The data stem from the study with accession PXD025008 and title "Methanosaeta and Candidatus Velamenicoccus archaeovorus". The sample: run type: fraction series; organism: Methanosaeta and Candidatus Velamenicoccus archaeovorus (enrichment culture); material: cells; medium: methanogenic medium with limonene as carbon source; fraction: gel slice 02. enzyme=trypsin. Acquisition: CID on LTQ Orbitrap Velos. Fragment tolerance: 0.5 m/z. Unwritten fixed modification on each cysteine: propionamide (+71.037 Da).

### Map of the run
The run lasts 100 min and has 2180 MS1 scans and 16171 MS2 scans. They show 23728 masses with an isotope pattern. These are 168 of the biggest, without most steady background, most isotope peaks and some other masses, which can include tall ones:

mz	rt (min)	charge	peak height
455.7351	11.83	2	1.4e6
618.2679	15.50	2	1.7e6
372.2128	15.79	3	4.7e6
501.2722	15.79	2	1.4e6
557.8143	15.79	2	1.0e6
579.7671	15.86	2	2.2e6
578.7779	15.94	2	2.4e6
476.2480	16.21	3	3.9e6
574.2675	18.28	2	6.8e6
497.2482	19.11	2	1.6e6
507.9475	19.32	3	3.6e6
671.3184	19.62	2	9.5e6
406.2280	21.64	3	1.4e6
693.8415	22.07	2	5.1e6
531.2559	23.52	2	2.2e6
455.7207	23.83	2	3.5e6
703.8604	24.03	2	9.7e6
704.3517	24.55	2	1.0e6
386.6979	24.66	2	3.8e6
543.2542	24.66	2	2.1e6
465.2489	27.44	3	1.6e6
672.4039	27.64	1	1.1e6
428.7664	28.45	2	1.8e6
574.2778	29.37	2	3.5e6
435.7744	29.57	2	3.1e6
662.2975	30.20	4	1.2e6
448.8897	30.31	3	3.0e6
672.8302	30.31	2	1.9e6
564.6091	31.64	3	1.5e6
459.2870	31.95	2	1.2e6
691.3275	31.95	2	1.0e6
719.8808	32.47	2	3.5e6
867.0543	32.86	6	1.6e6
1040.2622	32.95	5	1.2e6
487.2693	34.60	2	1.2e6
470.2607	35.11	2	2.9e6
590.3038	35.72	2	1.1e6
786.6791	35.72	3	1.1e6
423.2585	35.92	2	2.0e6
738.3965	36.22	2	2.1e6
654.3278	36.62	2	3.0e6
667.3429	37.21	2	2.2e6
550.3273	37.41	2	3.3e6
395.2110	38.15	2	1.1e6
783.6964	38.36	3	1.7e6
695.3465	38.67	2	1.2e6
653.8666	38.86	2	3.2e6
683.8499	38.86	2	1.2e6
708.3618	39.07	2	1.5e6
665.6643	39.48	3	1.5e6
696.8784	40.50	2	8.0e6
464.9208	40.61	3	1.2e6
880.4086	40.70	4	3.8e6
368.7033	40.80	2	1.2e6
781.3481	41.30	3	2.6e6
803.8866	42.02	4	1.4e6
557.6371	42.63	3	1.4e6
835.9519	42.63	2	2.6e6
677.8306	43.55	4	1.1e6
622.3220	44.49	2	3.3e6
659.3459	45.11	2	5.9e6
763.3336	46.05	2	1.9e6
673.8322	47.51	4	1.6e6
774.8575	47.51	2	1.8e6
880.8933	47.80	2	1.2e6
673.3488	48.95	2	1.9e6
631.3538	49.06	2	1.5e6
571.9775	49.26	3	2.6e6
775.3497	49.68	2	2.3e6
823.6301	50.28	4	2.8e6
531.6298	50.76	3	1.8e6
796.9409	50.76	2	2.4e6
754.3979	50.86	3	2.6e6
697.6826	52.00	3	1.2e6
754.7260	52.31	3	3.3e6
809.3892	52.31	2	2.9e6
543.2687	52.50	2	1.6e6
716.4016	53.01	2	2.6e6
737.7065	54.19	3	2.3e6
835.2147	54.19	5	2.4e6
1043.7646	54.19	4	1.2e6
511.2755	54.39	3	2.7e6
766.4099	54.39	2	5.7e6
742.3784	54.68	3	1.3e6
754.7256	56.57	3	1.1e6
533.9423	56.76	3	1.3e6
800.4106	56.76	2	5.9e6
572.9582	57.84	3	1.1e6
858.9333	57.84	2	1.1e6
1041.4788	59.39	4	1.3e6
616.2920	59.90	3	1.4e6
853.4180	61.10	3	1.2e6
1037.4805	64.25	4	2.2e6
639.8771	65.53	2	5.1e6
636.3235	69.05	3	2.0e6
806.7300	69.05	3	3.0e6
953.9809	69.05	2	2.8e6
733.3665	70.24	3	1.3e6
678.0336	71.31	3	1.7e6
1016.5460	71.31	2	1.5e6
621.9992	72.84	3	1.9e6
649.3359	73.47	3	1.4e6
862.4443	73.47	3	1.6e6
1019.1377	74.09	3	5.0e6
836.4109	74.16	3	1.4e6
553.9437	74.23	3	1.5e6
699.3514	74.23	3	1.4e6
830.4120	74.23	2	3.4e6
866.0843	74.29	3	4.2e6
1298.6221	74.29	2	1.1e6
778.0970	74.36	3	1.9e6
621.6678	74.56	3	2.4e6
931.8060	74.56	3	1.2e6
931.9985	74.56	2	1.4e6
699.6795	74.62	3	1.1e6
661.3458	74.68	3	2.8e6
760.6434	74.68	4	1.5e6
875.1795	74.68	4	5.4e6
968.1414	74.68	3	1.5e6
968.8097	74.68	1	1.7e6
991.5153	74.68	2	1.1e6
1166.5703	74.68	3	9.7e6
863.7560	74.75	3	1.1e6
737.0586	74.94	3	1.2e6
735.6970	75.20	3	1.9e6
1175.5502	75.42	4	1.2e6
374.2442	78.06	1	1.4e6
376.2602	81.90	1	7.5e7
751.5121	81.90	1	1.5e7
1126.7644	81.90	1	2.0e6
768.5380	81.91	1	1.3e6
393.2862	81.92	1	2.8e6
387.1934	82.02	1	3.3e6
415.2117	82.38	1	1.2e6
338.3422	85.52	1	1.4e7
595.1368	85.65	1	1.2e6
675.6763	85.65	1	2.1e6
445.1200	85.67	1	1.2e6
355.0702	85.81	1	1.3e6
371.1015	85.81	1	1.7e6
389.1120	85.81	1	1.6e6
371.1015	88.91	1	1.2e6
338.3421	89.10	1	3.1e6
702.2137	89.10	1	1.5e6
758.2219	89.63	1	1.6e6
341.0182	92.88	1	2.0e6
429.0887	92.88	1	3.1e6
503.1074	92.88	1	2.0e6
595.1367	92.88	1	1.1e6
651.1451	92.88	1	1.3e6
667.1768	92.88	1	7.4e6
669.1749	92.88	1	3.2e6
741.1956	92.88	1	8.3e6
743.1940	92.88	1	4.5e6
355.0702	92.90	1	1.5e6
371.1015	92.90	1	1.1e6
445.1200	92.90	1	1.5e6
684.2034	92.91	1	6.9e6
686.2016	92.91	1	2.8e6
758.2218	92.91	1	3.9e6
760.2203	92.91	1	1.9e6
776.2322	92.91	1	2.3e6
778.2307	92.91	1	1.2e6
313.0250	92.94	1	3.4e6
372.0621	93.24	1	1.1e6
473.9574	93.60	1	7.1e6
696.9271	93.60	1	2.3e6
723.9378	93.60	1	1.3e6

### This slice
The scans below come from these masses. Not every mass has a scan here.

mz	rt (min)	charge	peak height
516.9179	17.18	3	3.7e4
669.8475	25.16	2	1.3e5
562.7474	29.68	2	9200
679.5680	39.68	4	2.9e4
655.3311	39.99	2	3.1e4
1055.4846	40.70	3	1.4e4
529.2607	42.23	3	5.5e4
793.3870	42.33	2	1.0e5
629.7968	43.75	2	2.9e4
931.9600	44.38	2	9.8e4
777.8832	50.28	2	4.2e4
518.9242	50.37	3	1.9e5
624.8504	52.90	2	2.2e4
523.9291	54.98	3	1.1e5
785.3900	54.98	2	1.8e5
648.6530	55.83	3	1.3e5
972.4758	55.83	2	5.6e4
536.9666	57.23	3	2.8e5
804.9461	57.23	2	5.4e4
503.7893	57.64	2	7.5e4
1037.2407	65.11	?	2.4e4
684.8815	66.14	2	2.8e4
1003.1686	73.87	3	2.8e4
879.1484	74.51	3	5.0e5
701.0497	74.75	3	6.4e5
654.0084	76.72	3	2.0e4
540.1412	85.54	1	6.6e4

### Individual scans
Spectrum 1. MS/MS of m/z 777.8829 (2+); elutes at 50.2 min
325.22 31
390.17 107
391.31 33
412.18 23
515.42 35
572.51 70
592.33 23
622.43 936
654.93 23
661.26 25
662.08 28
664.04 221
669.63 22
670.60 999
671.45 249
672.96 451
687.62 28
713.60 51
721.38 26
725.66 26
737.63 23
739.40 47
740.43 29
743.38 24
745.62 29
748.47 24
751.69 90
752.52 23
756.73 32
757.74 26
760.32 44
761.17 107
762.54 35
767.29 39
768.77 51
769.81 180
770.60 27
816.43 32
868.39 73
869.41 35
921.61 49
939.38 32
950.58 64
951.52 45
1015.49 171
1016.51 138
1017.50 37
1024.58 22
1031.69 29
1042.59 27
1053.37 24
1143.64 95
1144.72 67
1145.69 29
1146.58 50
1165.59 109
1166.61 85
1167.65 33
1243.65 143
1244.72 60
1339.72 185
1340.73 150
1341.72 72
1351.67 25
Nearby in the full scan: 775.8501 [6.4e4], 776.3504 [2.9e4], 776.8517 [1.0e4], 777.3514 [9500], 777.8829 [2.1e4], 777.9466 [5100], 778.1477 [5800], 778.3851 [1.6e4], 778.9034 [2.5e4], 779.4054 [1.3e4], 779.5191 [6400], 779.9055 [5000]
Ion assignments:
- 390.17: y3 +WGK
- 592.33: y5 +SD
- 739.40: y6 +F
- 868.39: y7 +E
- 1015.49: y8 +F
- 1143.64: y9 +K
- 572.51: y9^2
- 1339.72: y11 +PV
- 670.60: y11^2
- 412.18: b4
- 816.43: b7 +KFE
- 1165.59: b10 +FSD
- 1351.67: b11 +W
- 721.38: y6-H2O
- 769.81: precursor-NH3^2
- 391.31: y3 M+1
- 740.43: y6 M+1
- 869.41: y7 M+1
- 1016.51: y8 M+1
- 1144.72: y9 M+1
- 1166.61: b10 M+1
- 1340.73: y11 M+1
Interpretation: SQPVKFEFSDWGK
Confidence in the match: secure, 99%

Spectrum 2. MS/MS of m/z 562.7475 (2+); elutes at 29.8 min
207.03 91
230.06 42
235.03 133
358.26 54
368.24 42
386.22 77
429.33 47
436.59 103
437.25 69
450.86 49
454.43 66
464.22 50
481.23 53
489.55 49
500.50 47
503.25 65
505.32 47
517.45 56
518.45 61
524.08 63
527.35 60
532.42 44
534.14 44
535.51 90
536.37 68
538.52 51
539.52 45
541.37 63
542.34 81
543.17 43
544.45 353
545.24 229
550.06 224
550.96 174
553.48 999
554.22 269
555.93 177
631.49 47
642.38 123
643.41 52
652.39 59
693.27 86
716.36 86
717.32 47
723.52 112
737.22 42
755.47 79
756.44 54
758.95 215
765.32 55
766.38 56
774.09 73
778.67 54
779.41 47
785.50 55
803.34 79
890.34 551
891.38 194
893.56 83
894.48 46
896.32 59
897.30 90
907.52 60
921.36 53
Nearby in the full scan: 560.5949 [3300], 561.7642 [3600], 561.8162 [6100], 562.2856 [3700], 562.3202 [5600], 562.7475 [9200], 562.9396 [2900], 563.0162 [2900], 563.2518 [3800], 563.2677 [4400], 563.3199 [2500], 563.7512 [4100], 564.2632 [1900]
Ion assignments:
- 716.36: y6
- 803.34: y7 +S
- 890.34: y8 +S
- 235.03: b2 +YA
- 921.36: b8
- 207.03: a2
- 717.32: y6 M+1
- 891.38: y8 M+1
Interpretation: YASSYSFN[+0.9840]GK
Confidence in the match: probable, 90%

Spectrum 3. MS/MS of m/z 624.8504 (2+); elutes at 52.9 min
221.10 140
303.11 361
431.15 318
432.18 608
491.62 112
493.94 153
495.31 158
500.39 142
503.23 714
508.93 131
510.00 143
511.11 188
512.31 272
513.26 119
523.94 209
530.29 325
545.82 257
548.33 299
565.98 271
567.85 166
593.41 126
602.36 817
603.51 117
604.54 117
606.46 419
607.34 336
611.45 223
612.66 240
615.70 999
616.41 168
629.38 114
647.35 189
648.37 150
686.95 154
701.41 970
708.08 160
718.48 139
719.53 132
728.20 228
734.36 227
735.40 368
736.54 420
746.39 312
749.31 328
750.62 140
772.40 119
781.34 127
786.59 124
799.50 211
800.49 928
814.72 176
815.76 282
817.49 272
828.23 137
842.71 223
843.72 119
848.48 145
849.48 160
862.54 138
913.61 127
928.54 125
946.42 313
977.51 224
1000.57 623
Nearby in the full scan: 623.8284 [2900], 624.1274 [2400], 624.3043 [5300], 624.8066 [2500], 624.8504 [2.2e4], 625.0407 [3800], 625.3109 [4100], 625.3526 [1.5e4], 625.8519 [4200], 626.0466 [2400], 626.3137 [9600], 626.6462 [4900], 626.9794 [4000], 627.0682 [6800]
Ion assignments:
- 303.11: y3 +GAR
- 432.18: y4 +E
- 503.23: y5 +A
- 602.36: y6 +V
- 701.41: y7 +V
- 800.49: y8 +V
- 913.61: y9 +I
- 1000.57: y10 +S
- 548.33: b5
- 647.35: b6 +V
- 746.39: b7 +V
- 817.49: b8 +A
- 946.42: b9 +E
- 431.15: b4-H2O
- 530.29: b5-H2O
- 629.38: b6-H2O
- 799.50: b8-H2O
- 928.54: b9-H2O
- 221.10: a2
- 718.48: a7
- 615.70: precursor-H2O^2
- 603.51: y6 M+1
Interpretation: TFSIVVVAEGAR
Confidence in the match: secure, 99%

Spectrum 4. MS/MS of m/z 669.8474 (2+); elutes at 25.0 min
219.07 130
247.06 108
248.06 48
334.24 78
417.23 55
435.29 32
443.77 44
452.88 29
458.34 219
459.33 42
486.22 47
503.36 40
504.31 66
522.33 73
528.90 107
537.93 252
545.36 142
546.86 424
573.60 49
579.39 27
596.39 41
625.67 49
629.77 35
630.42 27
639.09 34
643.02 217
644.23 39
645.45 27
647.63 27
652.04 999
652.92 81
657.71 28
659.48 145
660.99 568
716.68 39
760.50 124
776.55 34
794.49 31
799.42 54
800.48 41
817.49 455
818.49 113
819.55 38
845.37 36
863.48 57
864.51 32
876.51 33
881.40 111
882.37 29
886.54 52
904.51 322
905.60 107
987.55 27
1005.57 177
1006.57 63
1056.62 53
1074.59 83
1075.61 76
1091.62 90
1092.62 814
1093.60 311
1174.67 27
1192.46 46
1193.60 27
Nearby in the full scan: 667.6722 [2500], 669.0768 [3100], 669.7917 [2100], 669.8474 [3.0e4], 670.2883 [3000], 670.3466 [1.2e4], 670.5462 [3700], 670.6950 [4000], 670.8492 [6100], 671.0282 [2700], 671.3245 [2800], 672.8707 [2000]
Ion assignments: none made
Interpretation: unidentified

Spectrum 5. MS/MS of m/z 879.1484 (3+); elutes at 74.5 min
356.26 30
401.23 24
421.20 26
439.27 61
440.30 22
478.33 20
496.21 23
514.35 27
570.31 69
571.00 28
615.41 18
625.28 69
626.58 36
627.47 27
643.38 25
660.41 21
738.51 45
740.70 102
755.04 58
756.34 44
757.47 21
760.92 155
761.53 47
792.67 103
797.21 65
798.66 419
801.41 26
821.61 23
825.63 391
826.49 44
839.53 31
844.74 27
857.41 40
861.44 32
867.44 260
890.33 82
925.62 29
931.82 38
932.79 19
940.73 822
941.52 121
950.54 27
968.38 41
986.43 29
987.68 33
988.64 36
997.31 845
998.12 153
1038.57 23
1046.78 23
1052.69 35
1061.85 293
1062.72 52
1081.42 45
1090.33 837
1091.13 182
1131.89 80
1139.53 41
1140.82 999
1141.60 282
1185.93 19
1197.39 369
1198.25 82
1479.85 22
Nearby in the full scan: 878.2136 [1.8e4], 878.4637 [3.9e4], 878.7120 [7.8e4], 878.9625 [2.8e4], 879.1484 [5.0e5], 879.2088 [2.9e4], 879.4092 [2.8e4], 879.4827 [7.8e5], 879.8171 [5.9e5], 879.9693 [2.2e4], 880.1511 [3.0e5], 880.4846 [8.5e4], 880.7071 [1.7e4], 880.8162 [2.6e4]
Ion assignments:
- 660.41: y7
- 925.62: y9 +HQ
- 1038.57: y10 +L
- 1139.53: y11 +T
- 1479.85: y14 +NLI
- 740.70: y14^2
- 797.21: y15^2 +L
- 825.63: y16^2 +G
- 890.33: y17^2 +E
- 940.73: y18^2 +T
- 997.31: y19^2 +L
- 1061.85: y20^2 +E
- 1090.33: y21^2 +G
- 1140.82: y22^2 +T
- 760.92: y22^3
- 1197.39: y23^2 +I
- 798.66: y23^3
- 356.26: b3 +EII
- 514.35: b5 +TG
- 756.34: b7 +EL
- 857.41: b8 +T
- 986.43: b9 +E
- 439.27: b4-H2O
- 496.21: b5-H2O
- 625.28: b6-H2O
- 839.53: b8-H2O
- 440.30: b4-H2O M+1
- 757.47: b7 M+1
Interpretation: EIITGELTEGLNLITLHQVVSGGNK
Confidence in the match: secure, 99%

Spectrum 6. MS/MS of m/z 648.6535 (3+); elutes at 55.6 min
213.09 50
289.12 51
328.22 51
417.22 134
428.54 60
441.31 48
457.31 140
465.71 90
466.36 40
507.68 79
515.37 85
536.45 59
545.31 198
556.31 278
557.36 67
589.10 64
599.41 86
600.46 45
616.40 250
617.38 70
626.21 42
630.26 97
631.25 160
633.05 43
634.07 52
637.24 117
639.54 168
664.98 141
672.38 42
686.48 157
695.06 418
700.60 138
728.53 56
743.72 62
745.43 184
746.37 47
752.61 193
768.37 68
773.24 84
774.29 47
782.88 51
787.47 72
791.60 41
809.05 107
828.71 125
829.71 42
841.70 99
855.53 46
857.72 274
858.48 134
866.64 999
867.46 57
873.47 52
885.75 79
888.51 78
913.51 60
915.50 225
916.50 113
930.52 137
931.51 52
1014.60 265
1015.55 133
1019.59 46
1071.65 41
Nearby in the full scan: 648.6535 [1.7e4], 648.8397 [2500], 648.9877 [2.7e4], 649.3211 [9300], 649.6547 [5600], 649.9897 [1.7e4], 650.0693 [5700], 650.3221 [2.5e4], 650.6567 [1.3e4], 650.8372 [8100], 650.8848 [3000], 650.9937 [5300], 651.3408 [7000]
Ion assignments:
- 417.22: y3 +QNR
- 545.31: y4 +Q
- 616.40: y5 +A
- 745.43: y6 +E
- 873.47: y7 +Q
- 930.52: y8 +G
- 465.71: y8^2
- 515.37: y9^2 +V
- 695.06: y12^2 +PDF
- 752.61: y13^2 +D
- 809.05: y14^2 +L
- 866.64: y15^2 +D
- 213.09: b2 +VI
- 328.22: b3 +D
- 441.31: b4 +L
- 556.31: b5 +D
- 768.37: b7 +PD
- 915.50: b8 +F
- 1014.60: b9 +V
- 1071.65: b10 +G
- 536.45: b10^2
- 664.98: b12^2 +QE
- 700.60: b13^2 +A
- 828.71: b15^2 +QQ
- 599.41: y5-NH3
- 855.53: y7-H2O
- 913.51: y8-NH3
- 557.36: b5 M+1
- 617.38: y5 M+1
- 746.37: y6 M+1
- 916.50: b8 M+1
- 931.51: y8 M+1
- 1015.55: b9 M+1
Interpretation: VIDLDPDFVGQEAQQNR
Confidence in the match: secure, 99%

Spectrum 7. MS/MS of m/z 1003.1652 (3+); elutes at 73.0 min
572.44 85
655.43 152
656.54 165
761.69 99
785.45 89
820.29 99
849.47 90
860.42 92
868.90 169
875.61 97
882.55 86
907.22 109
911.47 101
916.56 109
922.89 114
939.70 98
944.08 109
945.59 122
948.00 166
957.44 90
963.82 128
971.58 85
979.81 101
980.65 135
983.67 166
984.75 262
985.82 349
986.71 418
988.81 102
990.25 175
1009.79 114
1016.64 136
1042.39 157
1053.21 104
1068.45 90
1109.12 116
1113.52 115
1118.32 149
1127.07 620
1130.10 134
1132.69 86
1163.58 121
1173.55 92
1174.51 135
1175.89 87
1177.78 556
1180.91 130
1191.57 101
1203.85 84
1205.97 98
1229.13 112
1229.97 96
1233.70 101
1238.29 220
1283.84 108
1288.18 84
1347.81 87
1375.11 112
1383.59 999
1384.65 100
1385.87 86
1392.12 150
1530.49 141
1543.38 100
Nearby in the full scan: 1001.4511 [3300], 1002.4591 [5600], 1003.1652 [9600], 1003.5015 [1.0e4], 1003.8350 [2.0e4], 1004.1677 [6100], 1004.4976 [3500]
Ion assignments: none made
Interpretation: unidentified

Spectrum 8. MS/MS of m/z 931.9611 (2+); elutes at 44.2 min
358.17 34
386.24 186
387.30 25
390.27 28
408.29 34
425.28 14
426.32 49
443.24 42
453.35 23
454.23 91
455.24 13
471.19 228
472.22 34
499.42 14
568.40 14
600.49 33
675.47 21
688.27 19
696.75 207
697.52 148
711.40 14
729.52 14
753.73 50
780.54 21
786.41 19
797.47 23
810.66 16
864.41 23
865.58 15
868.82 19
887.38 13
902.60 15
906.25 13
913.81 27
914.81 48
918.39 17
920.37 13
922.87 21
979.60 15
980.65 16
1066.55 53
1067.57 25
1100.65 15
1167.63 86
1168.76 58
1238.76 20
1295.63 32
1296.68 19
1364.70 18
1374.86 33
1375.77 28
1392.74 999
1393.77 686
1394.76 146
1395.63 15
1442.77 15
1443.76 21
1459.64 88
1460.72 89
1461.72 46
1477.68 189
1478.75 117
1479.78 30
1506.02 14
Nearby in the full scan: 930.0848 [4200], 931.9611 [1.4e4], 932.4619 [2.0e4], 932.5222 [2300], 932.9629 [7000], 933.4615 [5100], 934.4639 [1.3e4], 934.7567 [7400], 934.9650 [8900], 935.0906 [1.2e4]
Ion assignments:
- 386.24: y4
- 600.49: y6 +TI
- 864.41: y8 +TY
- 1066.55: y10 +SD
- 1167.63: y11 +T
- 1238.76: y12 +A
- 1295.63: y13 +G
- 1392.74: y14 +P
- 696.75: y14^2
- 358.17: b4
- 471.19: b5 +I
- 797.47: b9
- 1477.68: b15
- 1374.86: y14-H2O
- 453.35: b5-H2O
- 454.23: b5-NH3
- 1459.64: b15-H2O
- 1460.72: b15-NH3
- 443.24: a5
- 387.30: y4 M+1
- 455.24: b5-NH3 M+1
- 472.22: b5 M+1
- 865.58: y8 M+1
- 1067.57: y10 M+1
- 1168.76: y11 M+1
- 1296.68: y13 M+1
- 1393.77: y14 M+1
- 1461.72: b15-NH3 M+1
- 1478.75: b15 M+1
Interpretation: DGANIPGATSDTYTIPAAK
Confidence in the match: secure, 99%

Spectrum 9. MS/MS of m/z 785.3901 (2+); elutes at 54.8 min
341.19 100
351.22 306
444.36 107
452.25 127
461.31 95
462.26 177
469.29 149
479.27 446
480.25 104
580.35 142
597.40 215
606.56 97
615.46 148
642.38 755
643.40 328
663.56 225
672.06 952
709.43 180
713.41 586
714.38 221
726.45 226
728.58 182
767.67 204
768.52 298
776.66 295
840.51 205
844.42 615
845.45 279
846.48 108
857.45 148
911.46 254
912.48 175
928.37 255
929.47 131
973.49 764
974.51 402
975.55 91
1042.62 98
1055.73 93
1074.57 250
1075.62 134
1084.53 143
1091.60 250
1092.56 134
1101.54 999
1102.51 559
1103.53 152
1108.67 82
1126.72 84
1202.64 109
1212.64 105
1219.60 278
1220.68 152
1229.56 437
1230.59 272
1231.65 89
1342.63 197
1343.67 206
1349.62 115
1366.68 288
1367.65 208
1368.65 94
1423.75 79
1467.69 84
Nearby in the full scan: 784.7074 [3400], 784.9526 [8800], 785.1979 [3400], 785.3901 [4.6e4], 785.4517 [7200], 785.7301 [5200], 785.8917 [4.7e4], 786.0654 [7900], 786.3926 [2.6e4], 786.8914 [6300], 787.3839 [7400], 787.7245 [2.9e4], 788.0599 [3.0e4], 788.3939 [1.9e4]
Ion assignments:
- 351.22: y3 +FGK
- 479.27: y4 +Q
- 642.38: y5 +Y
- 713.41: y6 +A
- 844.42: y7 +M
- 973.49: y8 +E
- 1101.54: y9 +Q
- 1229.56: y10 +Q
- 615.46: y10^2
- 1342.63: y11 +L
- 672.06: y11^2
- 341.19: b3 +LNL
- 469.29: b4 +Q
- 597.40: b5 +Q
- 726.45: b6 +E
- 857.45: b7 +M
- 928.37: b8 +A
- 1091.60: b9 +Y
- 1219.60: b10 +Q
- 1366.68: b11 +F
- 1423.75: b12 +G
- 461.31: y4-H2O
- 462.26: y4-NH3
- 1084.53: y9-NH3
- 452.25: b4-NH3
- 580.35: b5-NH3
- 709.43: b6-NH3
- 840.51: b7-NH3
- 911.46: b8-NH3
- 1074.57: b9-NH3
- 1202.64: b10-NH3
- 1349.62: b11-NH3
- 776.66: precursor-H2O^2
- 480.25: y4 M+1
- 643.40: y5 M+1
- 714.38: y6 M+1
- 845.45: y7 M+1
- 912.48: b8-NH3 M+1
- 929.47: b8 M+1
- 974.51: y8 M+1
- 1075.62: b9-NH3 M+1
- 1092.56: b9 M+1
- 1102.51: y9 M+1
- 1220.68: b10 M+1
- 1230.59: y10 M+1
- 1343.67: y11 M+1
- 1367.65: b11 M+1
Interpretation: LNLQQEMAYQFGK
Confidence in the match: secure, 99%

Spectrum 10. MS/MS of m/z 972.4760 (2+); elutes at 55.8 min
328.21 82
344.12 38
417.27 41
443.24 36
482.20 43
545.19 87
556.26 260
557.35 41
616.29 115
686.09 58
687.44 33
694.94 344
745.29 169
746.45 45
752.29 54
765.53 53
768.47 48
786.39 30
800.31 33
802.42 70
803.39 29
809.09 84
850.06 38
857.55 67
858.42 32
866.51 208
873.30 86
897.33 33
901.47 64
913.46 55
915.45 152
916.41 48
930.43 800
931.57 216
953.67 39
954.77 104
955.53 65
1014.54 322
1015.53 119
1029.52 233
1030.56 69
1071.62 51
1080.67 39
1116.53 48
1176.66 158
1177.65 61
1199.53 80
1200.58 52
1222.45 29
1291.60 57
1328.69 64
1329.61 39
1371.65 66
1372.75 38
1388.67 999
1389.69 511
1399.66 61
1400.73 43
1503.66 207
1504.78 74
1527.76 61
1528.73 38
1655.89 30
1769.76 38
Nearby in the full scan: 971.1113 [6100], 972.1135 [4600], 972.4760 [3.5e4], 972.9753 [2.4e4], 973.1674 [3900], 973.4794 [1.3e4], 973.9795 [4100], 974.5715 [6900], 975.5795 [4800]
The same neutral mass as scan 6, at another charge and at about the same time. Recurring here: scan 6's y5, y6, y7, y8, y12^2, y13^2, y14^2 and y15^2.
Ion assignments:
- 417.27: y3 +QNR
- 545.19: y4 +Q
- 616.29: y5 +A
- 745.29: y6 +E
- 873.30: y7 +Q
- 930.43: y8 +G
- 1029.52: y9 +V
- 1176.66: y10 +F
- 1291.60: y11 +D
- 1388.67: y12 +P
- 694.94: y12^2
- 1503.66: y13 +D
- 752.29: y13^2
- 809.09: y14^2 +L
- 866.51: y15^2 +D
- 328.21: b3 +VID
- 556.26: b5 +LD
- 768.47: b7 +PD
- 915.45: b8 +F
- 1014.54: b9 +V
- 1071.62: b10 +G
- 1199.53: b11 +Q
- 1328.69: b12 +E
- 1399.66: b13 +A
- 1527.76: b14 +Q
- 1655.89: b15 +Q
- 1769.76: b16 +N
- 913.46: y8-NH3
- 897.33: b8-H2O
- 557.35: b5 M+1
- 746.45: y6 M+1
- 916.41: b8 M+1
- 931.57: y8 M+1
- 1015.53: b9 M+1
- 1030.56: y9 M+1
- 1177.65: y10 M+1
- 1200.58: b11 M+1
- 1329.61: b12 M+1
- 1389.69: y12 M+1
- 1400.73: b13 M+1
- 1504.78: y13 M+1
- 1528.73: b14 M+1
Interpretation: VIDLDPDFVGQEAQQNR
Confidence in the match: secure, 99%

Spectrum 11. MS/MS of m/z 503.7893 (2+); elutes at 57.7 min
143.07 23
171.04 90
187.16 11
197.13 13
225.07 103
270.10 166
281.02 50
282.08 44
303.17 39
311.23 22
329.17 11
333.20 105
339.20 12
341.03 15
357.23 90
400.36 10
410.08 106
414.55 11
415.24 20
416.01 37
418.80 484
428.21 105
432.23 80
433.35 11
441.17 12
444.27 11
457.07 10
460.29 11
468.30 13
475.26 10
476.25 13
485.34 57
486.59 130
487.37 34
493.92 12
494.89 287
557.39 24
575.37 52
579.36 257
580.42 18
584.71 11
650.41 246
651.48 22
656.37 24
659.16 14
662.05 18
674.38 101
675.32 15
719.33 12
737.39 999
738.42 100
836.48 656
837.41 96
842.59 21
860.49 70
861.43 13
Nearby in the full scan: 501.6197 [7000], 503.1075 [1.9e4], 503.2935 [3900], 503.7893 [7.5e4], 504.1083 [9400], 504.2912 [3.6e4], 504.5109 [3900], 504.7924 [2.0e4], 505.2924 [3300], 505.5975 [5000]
Ion assignments:
- 333.20: y2 +WK
- 432.23: y3 +V
- 579.36: y4 +F
- 650.41: y5 +A
- 737.39: y6 +S
- 836.48: y7 +V
- 418.80: y7^2
- 171.04: b2 +GL
- 270.10: b3 +V
- 357.23: b4 +S
- 428.21: b5 +A
- 575.37: b6 +F
- 674.38: b7 +V
- 860.49: b8 +W
- 557.39: b6-H2O
- 656.37: b7-H2O
- 842.59: b8-H2O
- 143.07: a2
- 494.89: precursor-H2O^2
- 433.35: y3 M+1
- 580.42: y4 M+1
- 651.48: y5 M+1
- 675.32: b7 M+1
- 738.42: y6 M+1
- 837.41: y7 M+1
- 861.43: b8 M+1
Interpretation: GLVSAFVWK
Confidence in the match: secure, 99%

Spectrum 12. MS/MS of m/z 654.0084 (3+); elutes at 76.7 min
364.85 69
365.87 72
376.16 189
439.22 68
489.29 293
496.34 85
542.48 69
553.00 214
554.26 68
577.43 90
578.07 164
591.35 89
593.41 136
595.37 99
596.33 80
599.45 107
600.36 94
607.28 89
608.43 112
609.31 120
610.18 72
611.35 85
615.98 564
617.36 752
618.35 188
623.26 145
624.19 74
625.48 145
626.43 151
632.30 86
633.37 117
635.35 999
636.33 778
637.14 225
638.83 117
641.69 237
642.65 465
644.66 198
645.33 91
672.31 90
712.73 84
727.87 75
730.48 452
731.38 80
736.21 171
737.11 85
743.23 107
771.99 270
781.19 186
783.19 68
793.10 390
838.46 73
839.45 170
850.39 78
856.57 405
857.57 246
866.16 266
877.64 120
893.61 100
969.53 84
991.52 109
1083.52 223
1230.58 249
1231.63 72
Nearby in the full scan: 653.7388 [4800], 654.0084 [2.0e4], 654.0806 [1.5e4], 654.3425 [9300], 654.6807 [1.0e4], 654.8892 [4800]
Ion assignments:
- 376.16: y3 +NSR
- 489.29: y4 +L
- 617.36: y5 +Q
- 730.48: y6 +L
- 365.87: y6^2
- 877.64: y7 +F
- 439.22: y7^2
- 991.52: y8 +N
- 496.34: y8^2
- 553.00: y9^2 +L
- 609.31: y10^2 +I
- 781.19: y13^2 +DDL
- 866.16: y15^2 +GL
- 743.23: b7
- 969.53: b9 +IL
- 1083.52: b10 +N
- 542.48: b10^2
- 1230.58: b11 +F
- 615.98: b11^2
- 672.31: b12^2 +L
- 793.10: b14^2 +QL
- 893.61: b16^2 +NS
- 838.46: b8-H2O
- 618.35: y5 M+1
- 731.38: y6 M+1
- 1231.63: b11 M+1
Interpretation: NDGLDDLILNFLQLNSR
Confidence in the match: secure, 99%

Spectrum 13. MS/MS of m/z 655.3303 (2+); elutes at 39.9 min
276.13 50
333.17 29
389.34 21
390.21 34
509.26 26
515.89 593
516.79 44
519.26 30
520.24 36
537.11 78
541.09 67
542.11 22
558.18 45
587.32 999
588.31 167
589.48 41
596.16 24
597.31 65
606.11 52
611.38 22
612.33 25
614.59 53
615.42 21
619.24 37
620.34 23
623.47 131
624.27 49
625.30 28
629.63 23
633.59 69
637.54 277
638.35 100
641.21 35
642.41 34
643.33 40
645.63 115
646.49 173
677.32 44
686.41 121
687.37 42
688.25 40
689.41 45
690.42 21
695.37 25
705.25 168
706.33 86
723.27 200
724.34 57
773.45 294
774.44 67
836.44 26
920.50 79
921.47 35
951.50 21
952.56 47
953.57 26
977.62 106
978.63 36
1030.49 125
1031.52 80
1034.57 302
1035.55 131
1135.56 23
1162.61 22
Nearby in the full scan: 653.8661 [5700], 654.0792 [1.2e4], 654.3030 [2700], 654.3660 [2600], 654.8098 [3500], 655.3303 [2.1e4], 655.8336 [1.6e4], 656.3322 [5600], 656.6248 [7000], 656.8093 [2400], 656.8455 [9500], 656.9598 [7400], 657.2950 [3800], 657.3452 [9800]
Ion assignments:
- 389.34: y3 +TIR
- 587.32: y5 +PT
- 686.41: y6 +V
- 773.45: y7 +S
- 920.50: y8 +F
- 977.62: y9 +G
- 1034.57: y10 +G
- 1162.61: y11 +Q
- 276.13: b2 +M[+15.9949]Q
- 333.17: b3 +G
- 390.21: b4 +G
- 537.11: b5 +F
- 624.27: b6 +S
- 723.27: b7 +V
- 1135.56: b11
- 519.26: b5-H2O
- 520.24: b5-NH3
- 705.25: b7-H2O
- 646.49: precursor-H2O^2
- 588.31: y5 M+1
- 687.37: y6 M+1
- 706.33: b7-H2O M+1
- 724.34: b7 M+1
- 774.44: y7 M+1
- 978.63: y9 M+1
- 1035.55: y10 M+1
Interpretation: M[+15.9949]QGGFSVPTTIR
Confidence in the match: secure, 99%

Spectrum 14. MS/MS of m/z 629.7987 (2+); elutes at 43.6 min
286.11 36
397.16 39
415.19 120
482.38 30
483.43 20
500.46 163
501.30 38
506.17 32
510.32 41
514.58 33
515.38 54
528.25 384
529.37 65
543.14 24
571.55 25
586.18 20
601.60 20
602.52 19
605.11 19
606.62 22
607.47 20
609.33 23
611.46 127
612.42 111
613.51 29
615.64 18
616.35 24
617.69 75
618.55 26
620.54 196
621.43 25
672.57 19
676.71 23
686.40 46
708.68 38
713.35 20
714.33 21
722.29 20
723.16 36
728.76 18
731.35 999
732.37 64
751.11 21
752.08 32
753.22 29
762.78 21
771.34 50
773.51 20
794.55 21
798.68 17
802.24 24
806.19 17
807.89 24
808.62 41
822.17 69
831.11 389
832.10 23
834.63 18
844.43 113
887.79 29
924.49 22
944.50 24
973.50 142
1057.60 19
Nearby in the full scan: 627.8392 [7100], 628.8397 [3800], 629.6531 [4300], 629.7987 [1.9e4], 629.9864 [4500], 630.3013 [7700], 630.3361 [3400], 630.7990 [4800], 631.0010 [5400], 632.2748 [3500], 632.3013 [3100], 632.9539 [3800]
Ion assignments:
- 506.17: y4
- 731.35: y7 +PGA
- 844.43: y8 +I
- 973.50: y9 +E
- 286.11: b3 +DGI
- 415.19: b4 +E
- 528.25: b5 +I
- 616.35: y6-H2O
- 713.35: y7-H2O
- 714.33: y7-NH3
- 397.16: b4-H2O
- 510.32: b5-H2O
- 620.54: precursor-H2O^2
- 529.37: b5 M+1
- 732.37: y7 M+1
Interpretation: DGIEIPGATDDR
Confidence in the match: probable, 90%

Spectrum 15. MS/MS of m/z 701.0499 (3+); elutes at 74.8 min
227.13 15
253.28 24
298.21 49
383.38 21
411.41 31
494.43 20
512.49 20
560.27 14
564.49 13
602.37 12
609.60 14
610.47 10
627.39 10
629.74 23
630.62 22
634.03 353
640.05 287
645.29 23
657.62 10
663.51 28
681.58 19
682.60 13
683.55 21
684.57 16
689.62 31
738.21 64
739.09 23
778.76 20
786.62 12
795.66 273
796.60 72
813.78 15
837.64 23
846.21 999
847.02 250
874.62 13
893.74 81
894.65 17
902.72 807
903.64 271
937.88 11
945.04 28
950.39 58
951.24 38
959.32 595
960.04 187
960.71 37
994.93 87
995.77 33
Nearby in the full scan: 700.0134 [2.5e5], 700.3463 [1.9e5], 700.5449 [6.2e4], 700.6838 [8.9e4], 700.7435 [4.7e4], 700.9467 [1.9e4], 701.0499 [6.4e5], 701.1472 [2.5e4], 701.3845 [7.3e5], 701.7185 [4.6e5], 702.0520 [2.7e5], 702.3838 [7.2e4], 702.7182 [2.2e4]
Ion assignments:
- 738.21: y13^2
- 795.66: y14^2 +D
- 846.21: y15^2 +T
- 902.72: y16^2 +L
- 959.32: y17^2 +I
- 640.05: y17^3
- 994.93: y18^2 +A
- 663.51: y18^3
- 298.21: b3 +LAI
- 411.41: b4 +L
- 512.49: b5 +T
- 893.74: y16-H2O^2
- 383.38: a4
Interpretation: LAILTDADAVMIYHLINSK
Confidence in the match: secure, 99%

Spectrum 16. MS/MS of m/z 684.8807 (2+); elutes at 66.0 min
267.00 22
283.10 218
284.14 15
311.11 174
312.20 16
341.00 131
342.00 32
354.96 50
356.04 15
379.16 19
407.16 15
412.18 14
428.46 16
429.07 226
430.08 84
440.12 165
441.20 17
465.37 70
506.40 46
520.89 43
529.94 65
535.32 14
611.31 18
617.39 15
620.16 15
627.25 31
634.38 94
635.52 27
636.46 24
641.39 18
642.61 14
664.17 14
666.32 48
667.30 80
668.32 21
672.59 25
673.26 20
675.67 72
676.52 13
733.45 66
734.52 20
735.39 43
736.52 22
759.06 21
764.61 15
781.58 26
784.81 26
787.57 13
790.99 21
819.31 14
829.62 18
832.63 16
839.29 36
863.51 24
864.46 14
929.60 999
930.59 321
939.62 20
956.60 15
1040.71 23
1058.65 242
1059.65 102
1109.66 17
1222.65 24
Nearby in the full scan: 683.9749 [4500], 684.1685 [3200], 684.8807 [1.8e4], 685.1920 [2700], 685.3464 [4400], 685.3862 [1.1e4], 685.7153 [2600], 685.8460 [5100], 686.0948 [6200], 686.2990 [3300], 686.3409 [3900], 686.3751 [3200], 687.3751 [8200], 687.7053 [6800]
Ion assignments:
- 506.40: y4
- 634.38: y5 +Q
- 733.45: y6 +V
- 929.60: y8 +PV
- 465.37: y8^2
- 1058.65: y9 +E
- 529.94: y9^2
- 311.11: b2 +FY
- 440.12: b3 +E
- 735.39: b6 +PVV
- 863.51: b7 +Q
- 1222.65: b10 +FVL
- 1040.71: y9-H2O
- 283.10: a2
- 441.20: b3 M+1
- 635.52: y5 M+1
- 734.52: y6 M+1
- 736.52: b6 M+1
- 864.46: b7 M+1
- 930.59: y8 M+1
- 1059.65: y9 M+1
Interpretation: FYEPVVQFVLK
Confidence in the match: secure, 99%

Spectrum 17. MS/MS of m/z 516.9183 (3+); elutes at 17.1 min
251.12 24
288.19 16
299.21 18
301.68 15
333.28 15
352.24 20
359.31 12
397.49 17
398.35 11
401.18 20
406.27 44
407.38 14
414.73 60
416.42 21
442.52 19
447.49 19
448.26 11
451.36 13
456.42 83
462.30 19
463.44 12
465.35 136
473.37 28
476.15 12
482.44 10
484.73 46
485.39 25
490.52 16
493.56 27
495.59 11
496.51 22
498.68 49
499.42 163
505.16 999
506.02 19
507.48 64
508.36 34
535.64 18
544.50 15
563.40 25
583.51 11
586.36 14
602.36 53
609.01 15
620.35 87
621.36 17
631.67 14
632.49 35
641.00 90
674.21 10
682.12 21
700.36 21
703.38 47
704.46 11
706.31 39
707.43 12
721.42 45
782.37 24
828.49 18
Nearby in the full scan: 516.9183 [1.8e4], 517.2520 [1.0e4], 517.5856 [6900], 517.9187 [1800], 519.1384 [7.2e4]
Ion assignments:
- 563.40: y5
- 620.35: y6 +G
- 721.42: y7 +T
- 251.12: b2 +IH
- 700.36: b6
- 414.73: b7^2 +Q
- 465.35: b8^2 +T
- 602.36: y6-H2O
- 703.38: y7-H2O
- 641.00: y12-H2O^2
- 456.42: b8-H2O^2
- 621.36: y6 M+1
- 704.46: y7-H2O M+1
Interpretation: IHSTFNQTGTETGR
Confidence in the match: secure, 99%

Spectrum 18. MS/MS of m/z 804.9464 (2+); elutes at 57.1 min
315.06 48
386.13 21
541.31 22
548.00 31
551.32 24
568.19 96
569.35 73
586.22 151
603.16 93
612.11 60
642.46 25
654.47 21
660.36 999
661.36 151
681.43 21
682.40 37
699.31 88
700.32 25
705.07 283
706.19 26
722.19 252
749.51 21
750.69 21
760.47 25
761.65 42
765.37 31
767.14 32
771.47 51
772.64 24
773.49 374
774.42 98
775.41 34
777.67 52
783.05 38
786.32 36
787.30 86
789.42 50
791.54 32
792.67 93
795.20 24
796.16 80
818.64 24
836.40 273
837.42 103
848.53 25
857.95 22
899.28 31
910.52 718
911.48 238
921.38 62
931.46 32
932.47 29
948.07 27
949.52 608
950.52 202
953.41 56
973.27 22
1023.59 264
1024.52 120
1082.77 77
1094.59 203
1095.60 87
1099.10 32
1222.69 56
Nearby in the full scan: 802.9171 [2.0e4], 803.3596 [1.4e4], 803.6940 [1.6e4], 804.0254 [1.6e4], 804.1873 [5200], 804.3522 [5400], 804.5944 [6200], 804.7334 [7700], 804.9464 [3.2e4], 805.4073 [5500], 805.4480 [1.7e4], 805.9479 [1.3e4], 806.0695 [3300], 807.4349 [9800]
Ion assignments:
- 660.36: y6
- 773.49: y7 +I
- 910.52: y8 +H
- 1023.59: y9 +I
- 1094.59: y10 +A
- 548.00: y10^2
- 1222.69: y11 +Q
- 705.07: y12^2 +W
- 586.22: b5
- 699.31: b6 +I
- 836.40: b7 +H
- 949.52: b8 +I
- 568.19: b5-H2O
- 681.43: b6-H2O
- 682.40: b6-NH3
- 931.46: b8-H2O
- 661.36: y6 M+1
- 700.32: b6 M+1
- 774.42: y7 M+1
- 837.42: b7 M+1
- 911.48: y8 M+1
- 950.52: b8 M+1
- 1024.52: y9 M+1
- 1095.60: y10 M+1
Interpretation: SLWQAIHIPTTVSR
Confidence in the match: secure, 99%

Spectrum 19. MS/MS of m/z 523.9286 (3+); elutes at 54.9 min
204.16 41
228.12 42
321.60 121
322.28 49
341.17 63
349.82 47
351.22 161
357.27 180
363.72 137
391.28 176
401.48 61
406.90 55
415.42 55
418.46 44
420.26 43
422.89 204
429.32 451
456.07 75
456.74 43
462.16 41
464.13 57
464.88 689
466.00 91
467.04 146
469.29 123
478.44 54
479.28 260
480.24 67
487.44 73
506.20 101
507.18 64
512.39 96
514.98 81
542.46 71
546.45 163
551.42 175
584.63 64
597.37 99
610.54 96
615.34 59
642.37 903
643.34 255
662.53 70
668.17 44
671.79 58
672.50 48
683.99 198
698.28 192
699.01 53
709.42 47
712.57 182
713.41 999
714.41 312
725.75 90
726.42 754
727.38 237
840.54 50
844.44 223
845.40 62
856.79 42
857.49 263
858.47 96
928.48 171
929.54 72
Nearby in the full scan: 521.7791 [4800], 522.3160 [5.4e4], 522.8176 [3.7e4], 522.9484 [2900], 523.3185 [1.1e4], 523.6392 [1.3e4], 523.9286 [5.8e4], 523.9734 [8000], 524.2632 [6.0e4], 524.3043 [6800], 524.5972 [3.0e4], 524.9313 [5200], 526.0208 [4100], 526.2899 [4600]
Same neutral mass as scan 9, at another charge and at about the same time. The peaks in common include scan 9's b8, y3, y4, y5, y6, y7, y10^2 and y11^2.
Ion assignments:
- 204.16: y2 +GK
- 351.22: y3 +F
- 479.28: y4 +Q
- 642.37: y5 +Y
- 713.41: y6 +A
- 357.27: y6^2
- 844.44: y7 +M
- 422.89: y7^2
- 487.44: y8^2 +E
- 551.42: y9^2 +Q
- 615.34: y10^2 +Q
- 671.79: y11^2 +L
- 228.12: b2 +LN
- 341.17: b3 +L
- 469.29: b4 +Q
- 597.37: b5 +Q
- 726.42: b6 +E
- 363.72: b6^2
- 857.49: b7 +M
- 429.32: b7^2
- 928.48: b8 +A
- 464.88: b8^2
- 546.45: b9^2 +Y
- 610.54: b10^2 +Q
- 683.99: b11^2 +F
- 712.57: b12^2 +G
- 709.42: b6-NH3
- 420.26: b7-H2O^2
- 480.24: y4 M+1
- 643.34: y5 M+1
- 714.41: y6 M+1
- 727.38: b6 M+1
- 845.40: y7 M+1
- 858.47: b7 M+1
- 929.54: b8 M+1
Interpretation: LNLQQEMAYQFGK
Confidence in the match: secure, 99%

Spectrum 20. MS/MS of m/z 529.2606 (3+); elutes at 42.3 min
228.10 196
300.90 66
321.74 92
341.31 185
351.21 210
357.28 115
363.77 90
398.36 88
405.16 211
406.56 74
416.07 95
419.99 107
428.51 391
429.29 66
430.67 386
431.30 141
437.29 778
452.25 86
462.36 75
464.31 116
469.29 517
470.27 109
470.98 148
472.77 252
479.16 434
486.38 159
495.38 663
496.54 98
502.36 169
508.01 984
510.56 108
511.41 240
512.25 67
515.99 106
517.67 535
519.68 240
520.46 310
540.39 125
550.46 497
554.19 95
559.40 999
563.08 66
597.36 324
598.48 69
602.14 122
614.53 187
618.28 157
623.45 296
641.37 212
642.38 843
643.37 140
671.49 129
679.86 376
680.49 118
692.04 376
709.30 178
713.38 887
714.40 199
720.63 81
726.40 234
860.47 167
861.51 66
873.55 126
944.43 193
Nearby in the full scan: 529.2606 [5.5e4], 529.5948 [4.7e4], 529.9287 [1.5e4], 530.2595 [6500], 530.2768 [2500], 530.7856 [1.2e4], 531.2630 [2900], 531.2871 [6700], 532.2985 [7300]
Compared with scan 9, this peptide measures about 15.99 Da heavier. The peaks in common include that scan's b3, b4, b5, b6, y3, y4, y5 and y6. Moved by the same mass, divided by the ion's charge: scan 9's b7 to 873.55, b8 to 944.43, y7 to 860.47, y10^2 to 623.45, y11^2 to 679.86.
Ion assignments:
- 351.21: y3 +FGK
- 479.16: y4 +Q
- 642.38: y5 +Y
- 321.74: y5^2
- 713.38: y6 +A
- 357.28: y6^2
- 860.47: y7 +M[+15.9949]
- 430.67: y7^2
- 495.38: y8^2 +E
- 559.40: y9^2 +Q
- 623.45: y10^2 +Q
- 679.86: y11^2 +L
- 228.10: b2 +LN
- 341.31: b3 +L
- 469.29: b4 +Q
- 597.36: b5 +Q
- 726.40: b6 +E
- 363.77: b6^2
- 873.55: b7 +M[+15.9949]
- 437.29: b7^2
- 944.43: b8 +A
- 472.77: b8^2
- 554.19: b9^2 +Y
- 618.28: b10^2 +Q
- 692.04: b11^2 +F
- 720.63: b12^2 +G
- 462.36: y4-NH3
- 452.25: b4-NH3
- 428.51: b7-H2O^2
- 470.27: b4 M+1
- 598.48: b5 M+1
- 643.37: y5 M+1
- 714.40: y6 M+1
- 861.51: y7 M+1
Interpretation: LNLQQEM[+15.9949]AYQFGK
Confidence in the match: secure, 99%

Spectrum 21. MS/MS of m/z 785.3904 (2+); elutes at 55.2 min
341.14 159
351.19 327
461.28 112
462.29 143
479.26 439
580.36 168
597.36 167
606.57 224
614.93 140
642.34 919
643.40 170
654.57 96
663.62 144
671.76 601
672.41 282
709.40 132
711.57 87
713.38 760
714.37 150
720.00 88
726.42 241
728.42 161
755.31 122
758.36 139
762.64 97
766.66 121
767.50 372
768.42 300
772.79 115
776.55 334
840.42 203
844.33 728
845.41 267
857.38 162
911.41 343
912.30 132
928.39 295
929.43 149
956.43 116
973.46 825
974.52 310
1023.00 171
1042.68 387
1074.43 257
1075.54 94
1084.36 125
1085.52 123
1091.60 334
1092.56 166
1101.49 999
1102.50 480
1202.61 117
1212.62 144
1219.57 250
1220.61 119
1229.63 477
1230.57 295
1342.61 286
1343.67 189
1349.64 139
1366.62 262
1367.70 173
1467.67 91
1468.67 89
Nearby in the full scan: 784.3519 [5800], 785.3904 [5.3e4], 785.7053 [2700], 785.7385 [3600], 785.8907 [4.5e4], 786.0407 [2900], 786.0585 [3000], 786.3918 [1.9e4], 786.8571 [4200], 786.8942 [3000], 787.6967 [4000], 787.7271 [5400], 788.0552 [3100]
The same precursor as scan 9 and at about the same time. The peaks in common include that scan's y5, y6, y7, y8, y9, y10, y11 and y11^2.
Ion assignments:
- 351.19: y3 +FGK
- 479.26: y4 +Q
- 642.34: y5 +Y
- 713.38: y6 +A
- 844.33: y7 +M
- 973.46: y8 +E
- 1101.49: y9 +Q
- 1229.63: y10 +Q
- 1342.61: y11 +L
- 671.76: y11^2
- 341.14: b3 +LNL
- 597.36: b5 +QQ
- 726.42: b6 +E
- 857.38: b7 +M
- 928.39: b8 +A
- 1091.60: b9 +Y
- 1219.57: b10 +Q
- 1366.62: b11 +F
- 461.28: y4-H2O
- 462.29: y4-NH3
- 956.43: y8-NH3
- 580.36: b5-NH3
- 709.40: b6-NH3
- 840.42: b7-NH3
- 911.41: b8-NH3
- 1074.43: b9-NH3
- 1202.61: b10-NH3
- 1349.64: b11-NH3
- 776.55: precursor-H2O^2
- 643.40: y5 M+1
- 714.37: y6 M+1
- 845.41: y7 M+1
- 912.30: b8-NH3 M+1
- 929.43: b8 M+1
- 974.52: y8 M+1
- 1075.54: b9-NH3 M+1
- 1092.56: b9 M+1
- 1102.50: y9 M+1
- 1220.61: b10 M+1
- 1230.57: y10 M+1
- 1343.67: y11 M+1
- 1367.70: b11 M+1
Interpretation: LNLQQEMAYQFGK
Confidence in the match: secure, 99%

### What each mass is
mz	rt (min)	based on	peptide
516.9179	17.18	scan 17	IHSTFNQTGTETGR
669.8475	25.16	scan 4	unlabelled
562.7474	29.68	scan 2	YASSYSFN[+0.9840]GK
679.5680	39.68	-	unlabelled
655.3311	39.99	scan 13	M[+15.9949]QGGFSVPTTIR
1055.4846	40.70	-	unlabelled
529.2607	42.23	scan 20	LNLQQEM[+15.9949]AYQFGK
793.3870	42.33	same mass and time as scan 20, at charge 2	LNLQQEM[+15.9949]AYQFGK
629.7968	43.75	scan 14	DGIEIPGATDDR
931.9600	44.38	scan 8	DGANIPGATSDTYTIPAAK
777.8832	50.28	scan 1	SQPVKFEFSDWGK
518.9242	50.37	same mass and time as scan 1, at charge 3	SQPVKFEFSDWGK
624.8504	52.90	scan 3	TFSIVVVAEGAR
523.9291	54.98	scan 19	LNLQQEMAYQFGK
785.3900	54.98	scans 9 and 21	LNLQQEMAYQFGK
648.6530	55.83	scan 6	VIDLDPDFVGQEAQQNR
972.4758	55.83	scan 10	VIDLDPDFVGQEAQQNR
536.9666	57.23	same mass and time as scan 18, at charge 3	SLWQAIHIPTTVSR
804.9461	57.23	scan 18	SLWQAIHIPTTVSR
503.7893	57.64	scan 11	GLVSAFVWK
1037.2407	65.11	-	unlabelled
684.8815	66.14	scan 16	FYEPVVQFVLK
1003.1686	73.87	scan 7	unlabelled
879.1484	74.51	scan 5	EIITGELTEGLNLITLHQVVSGGNK
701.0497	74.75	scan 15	LAILTDADAVMIYHLINSK
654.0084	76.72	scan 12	NDGLDDLILNFLQLNSR
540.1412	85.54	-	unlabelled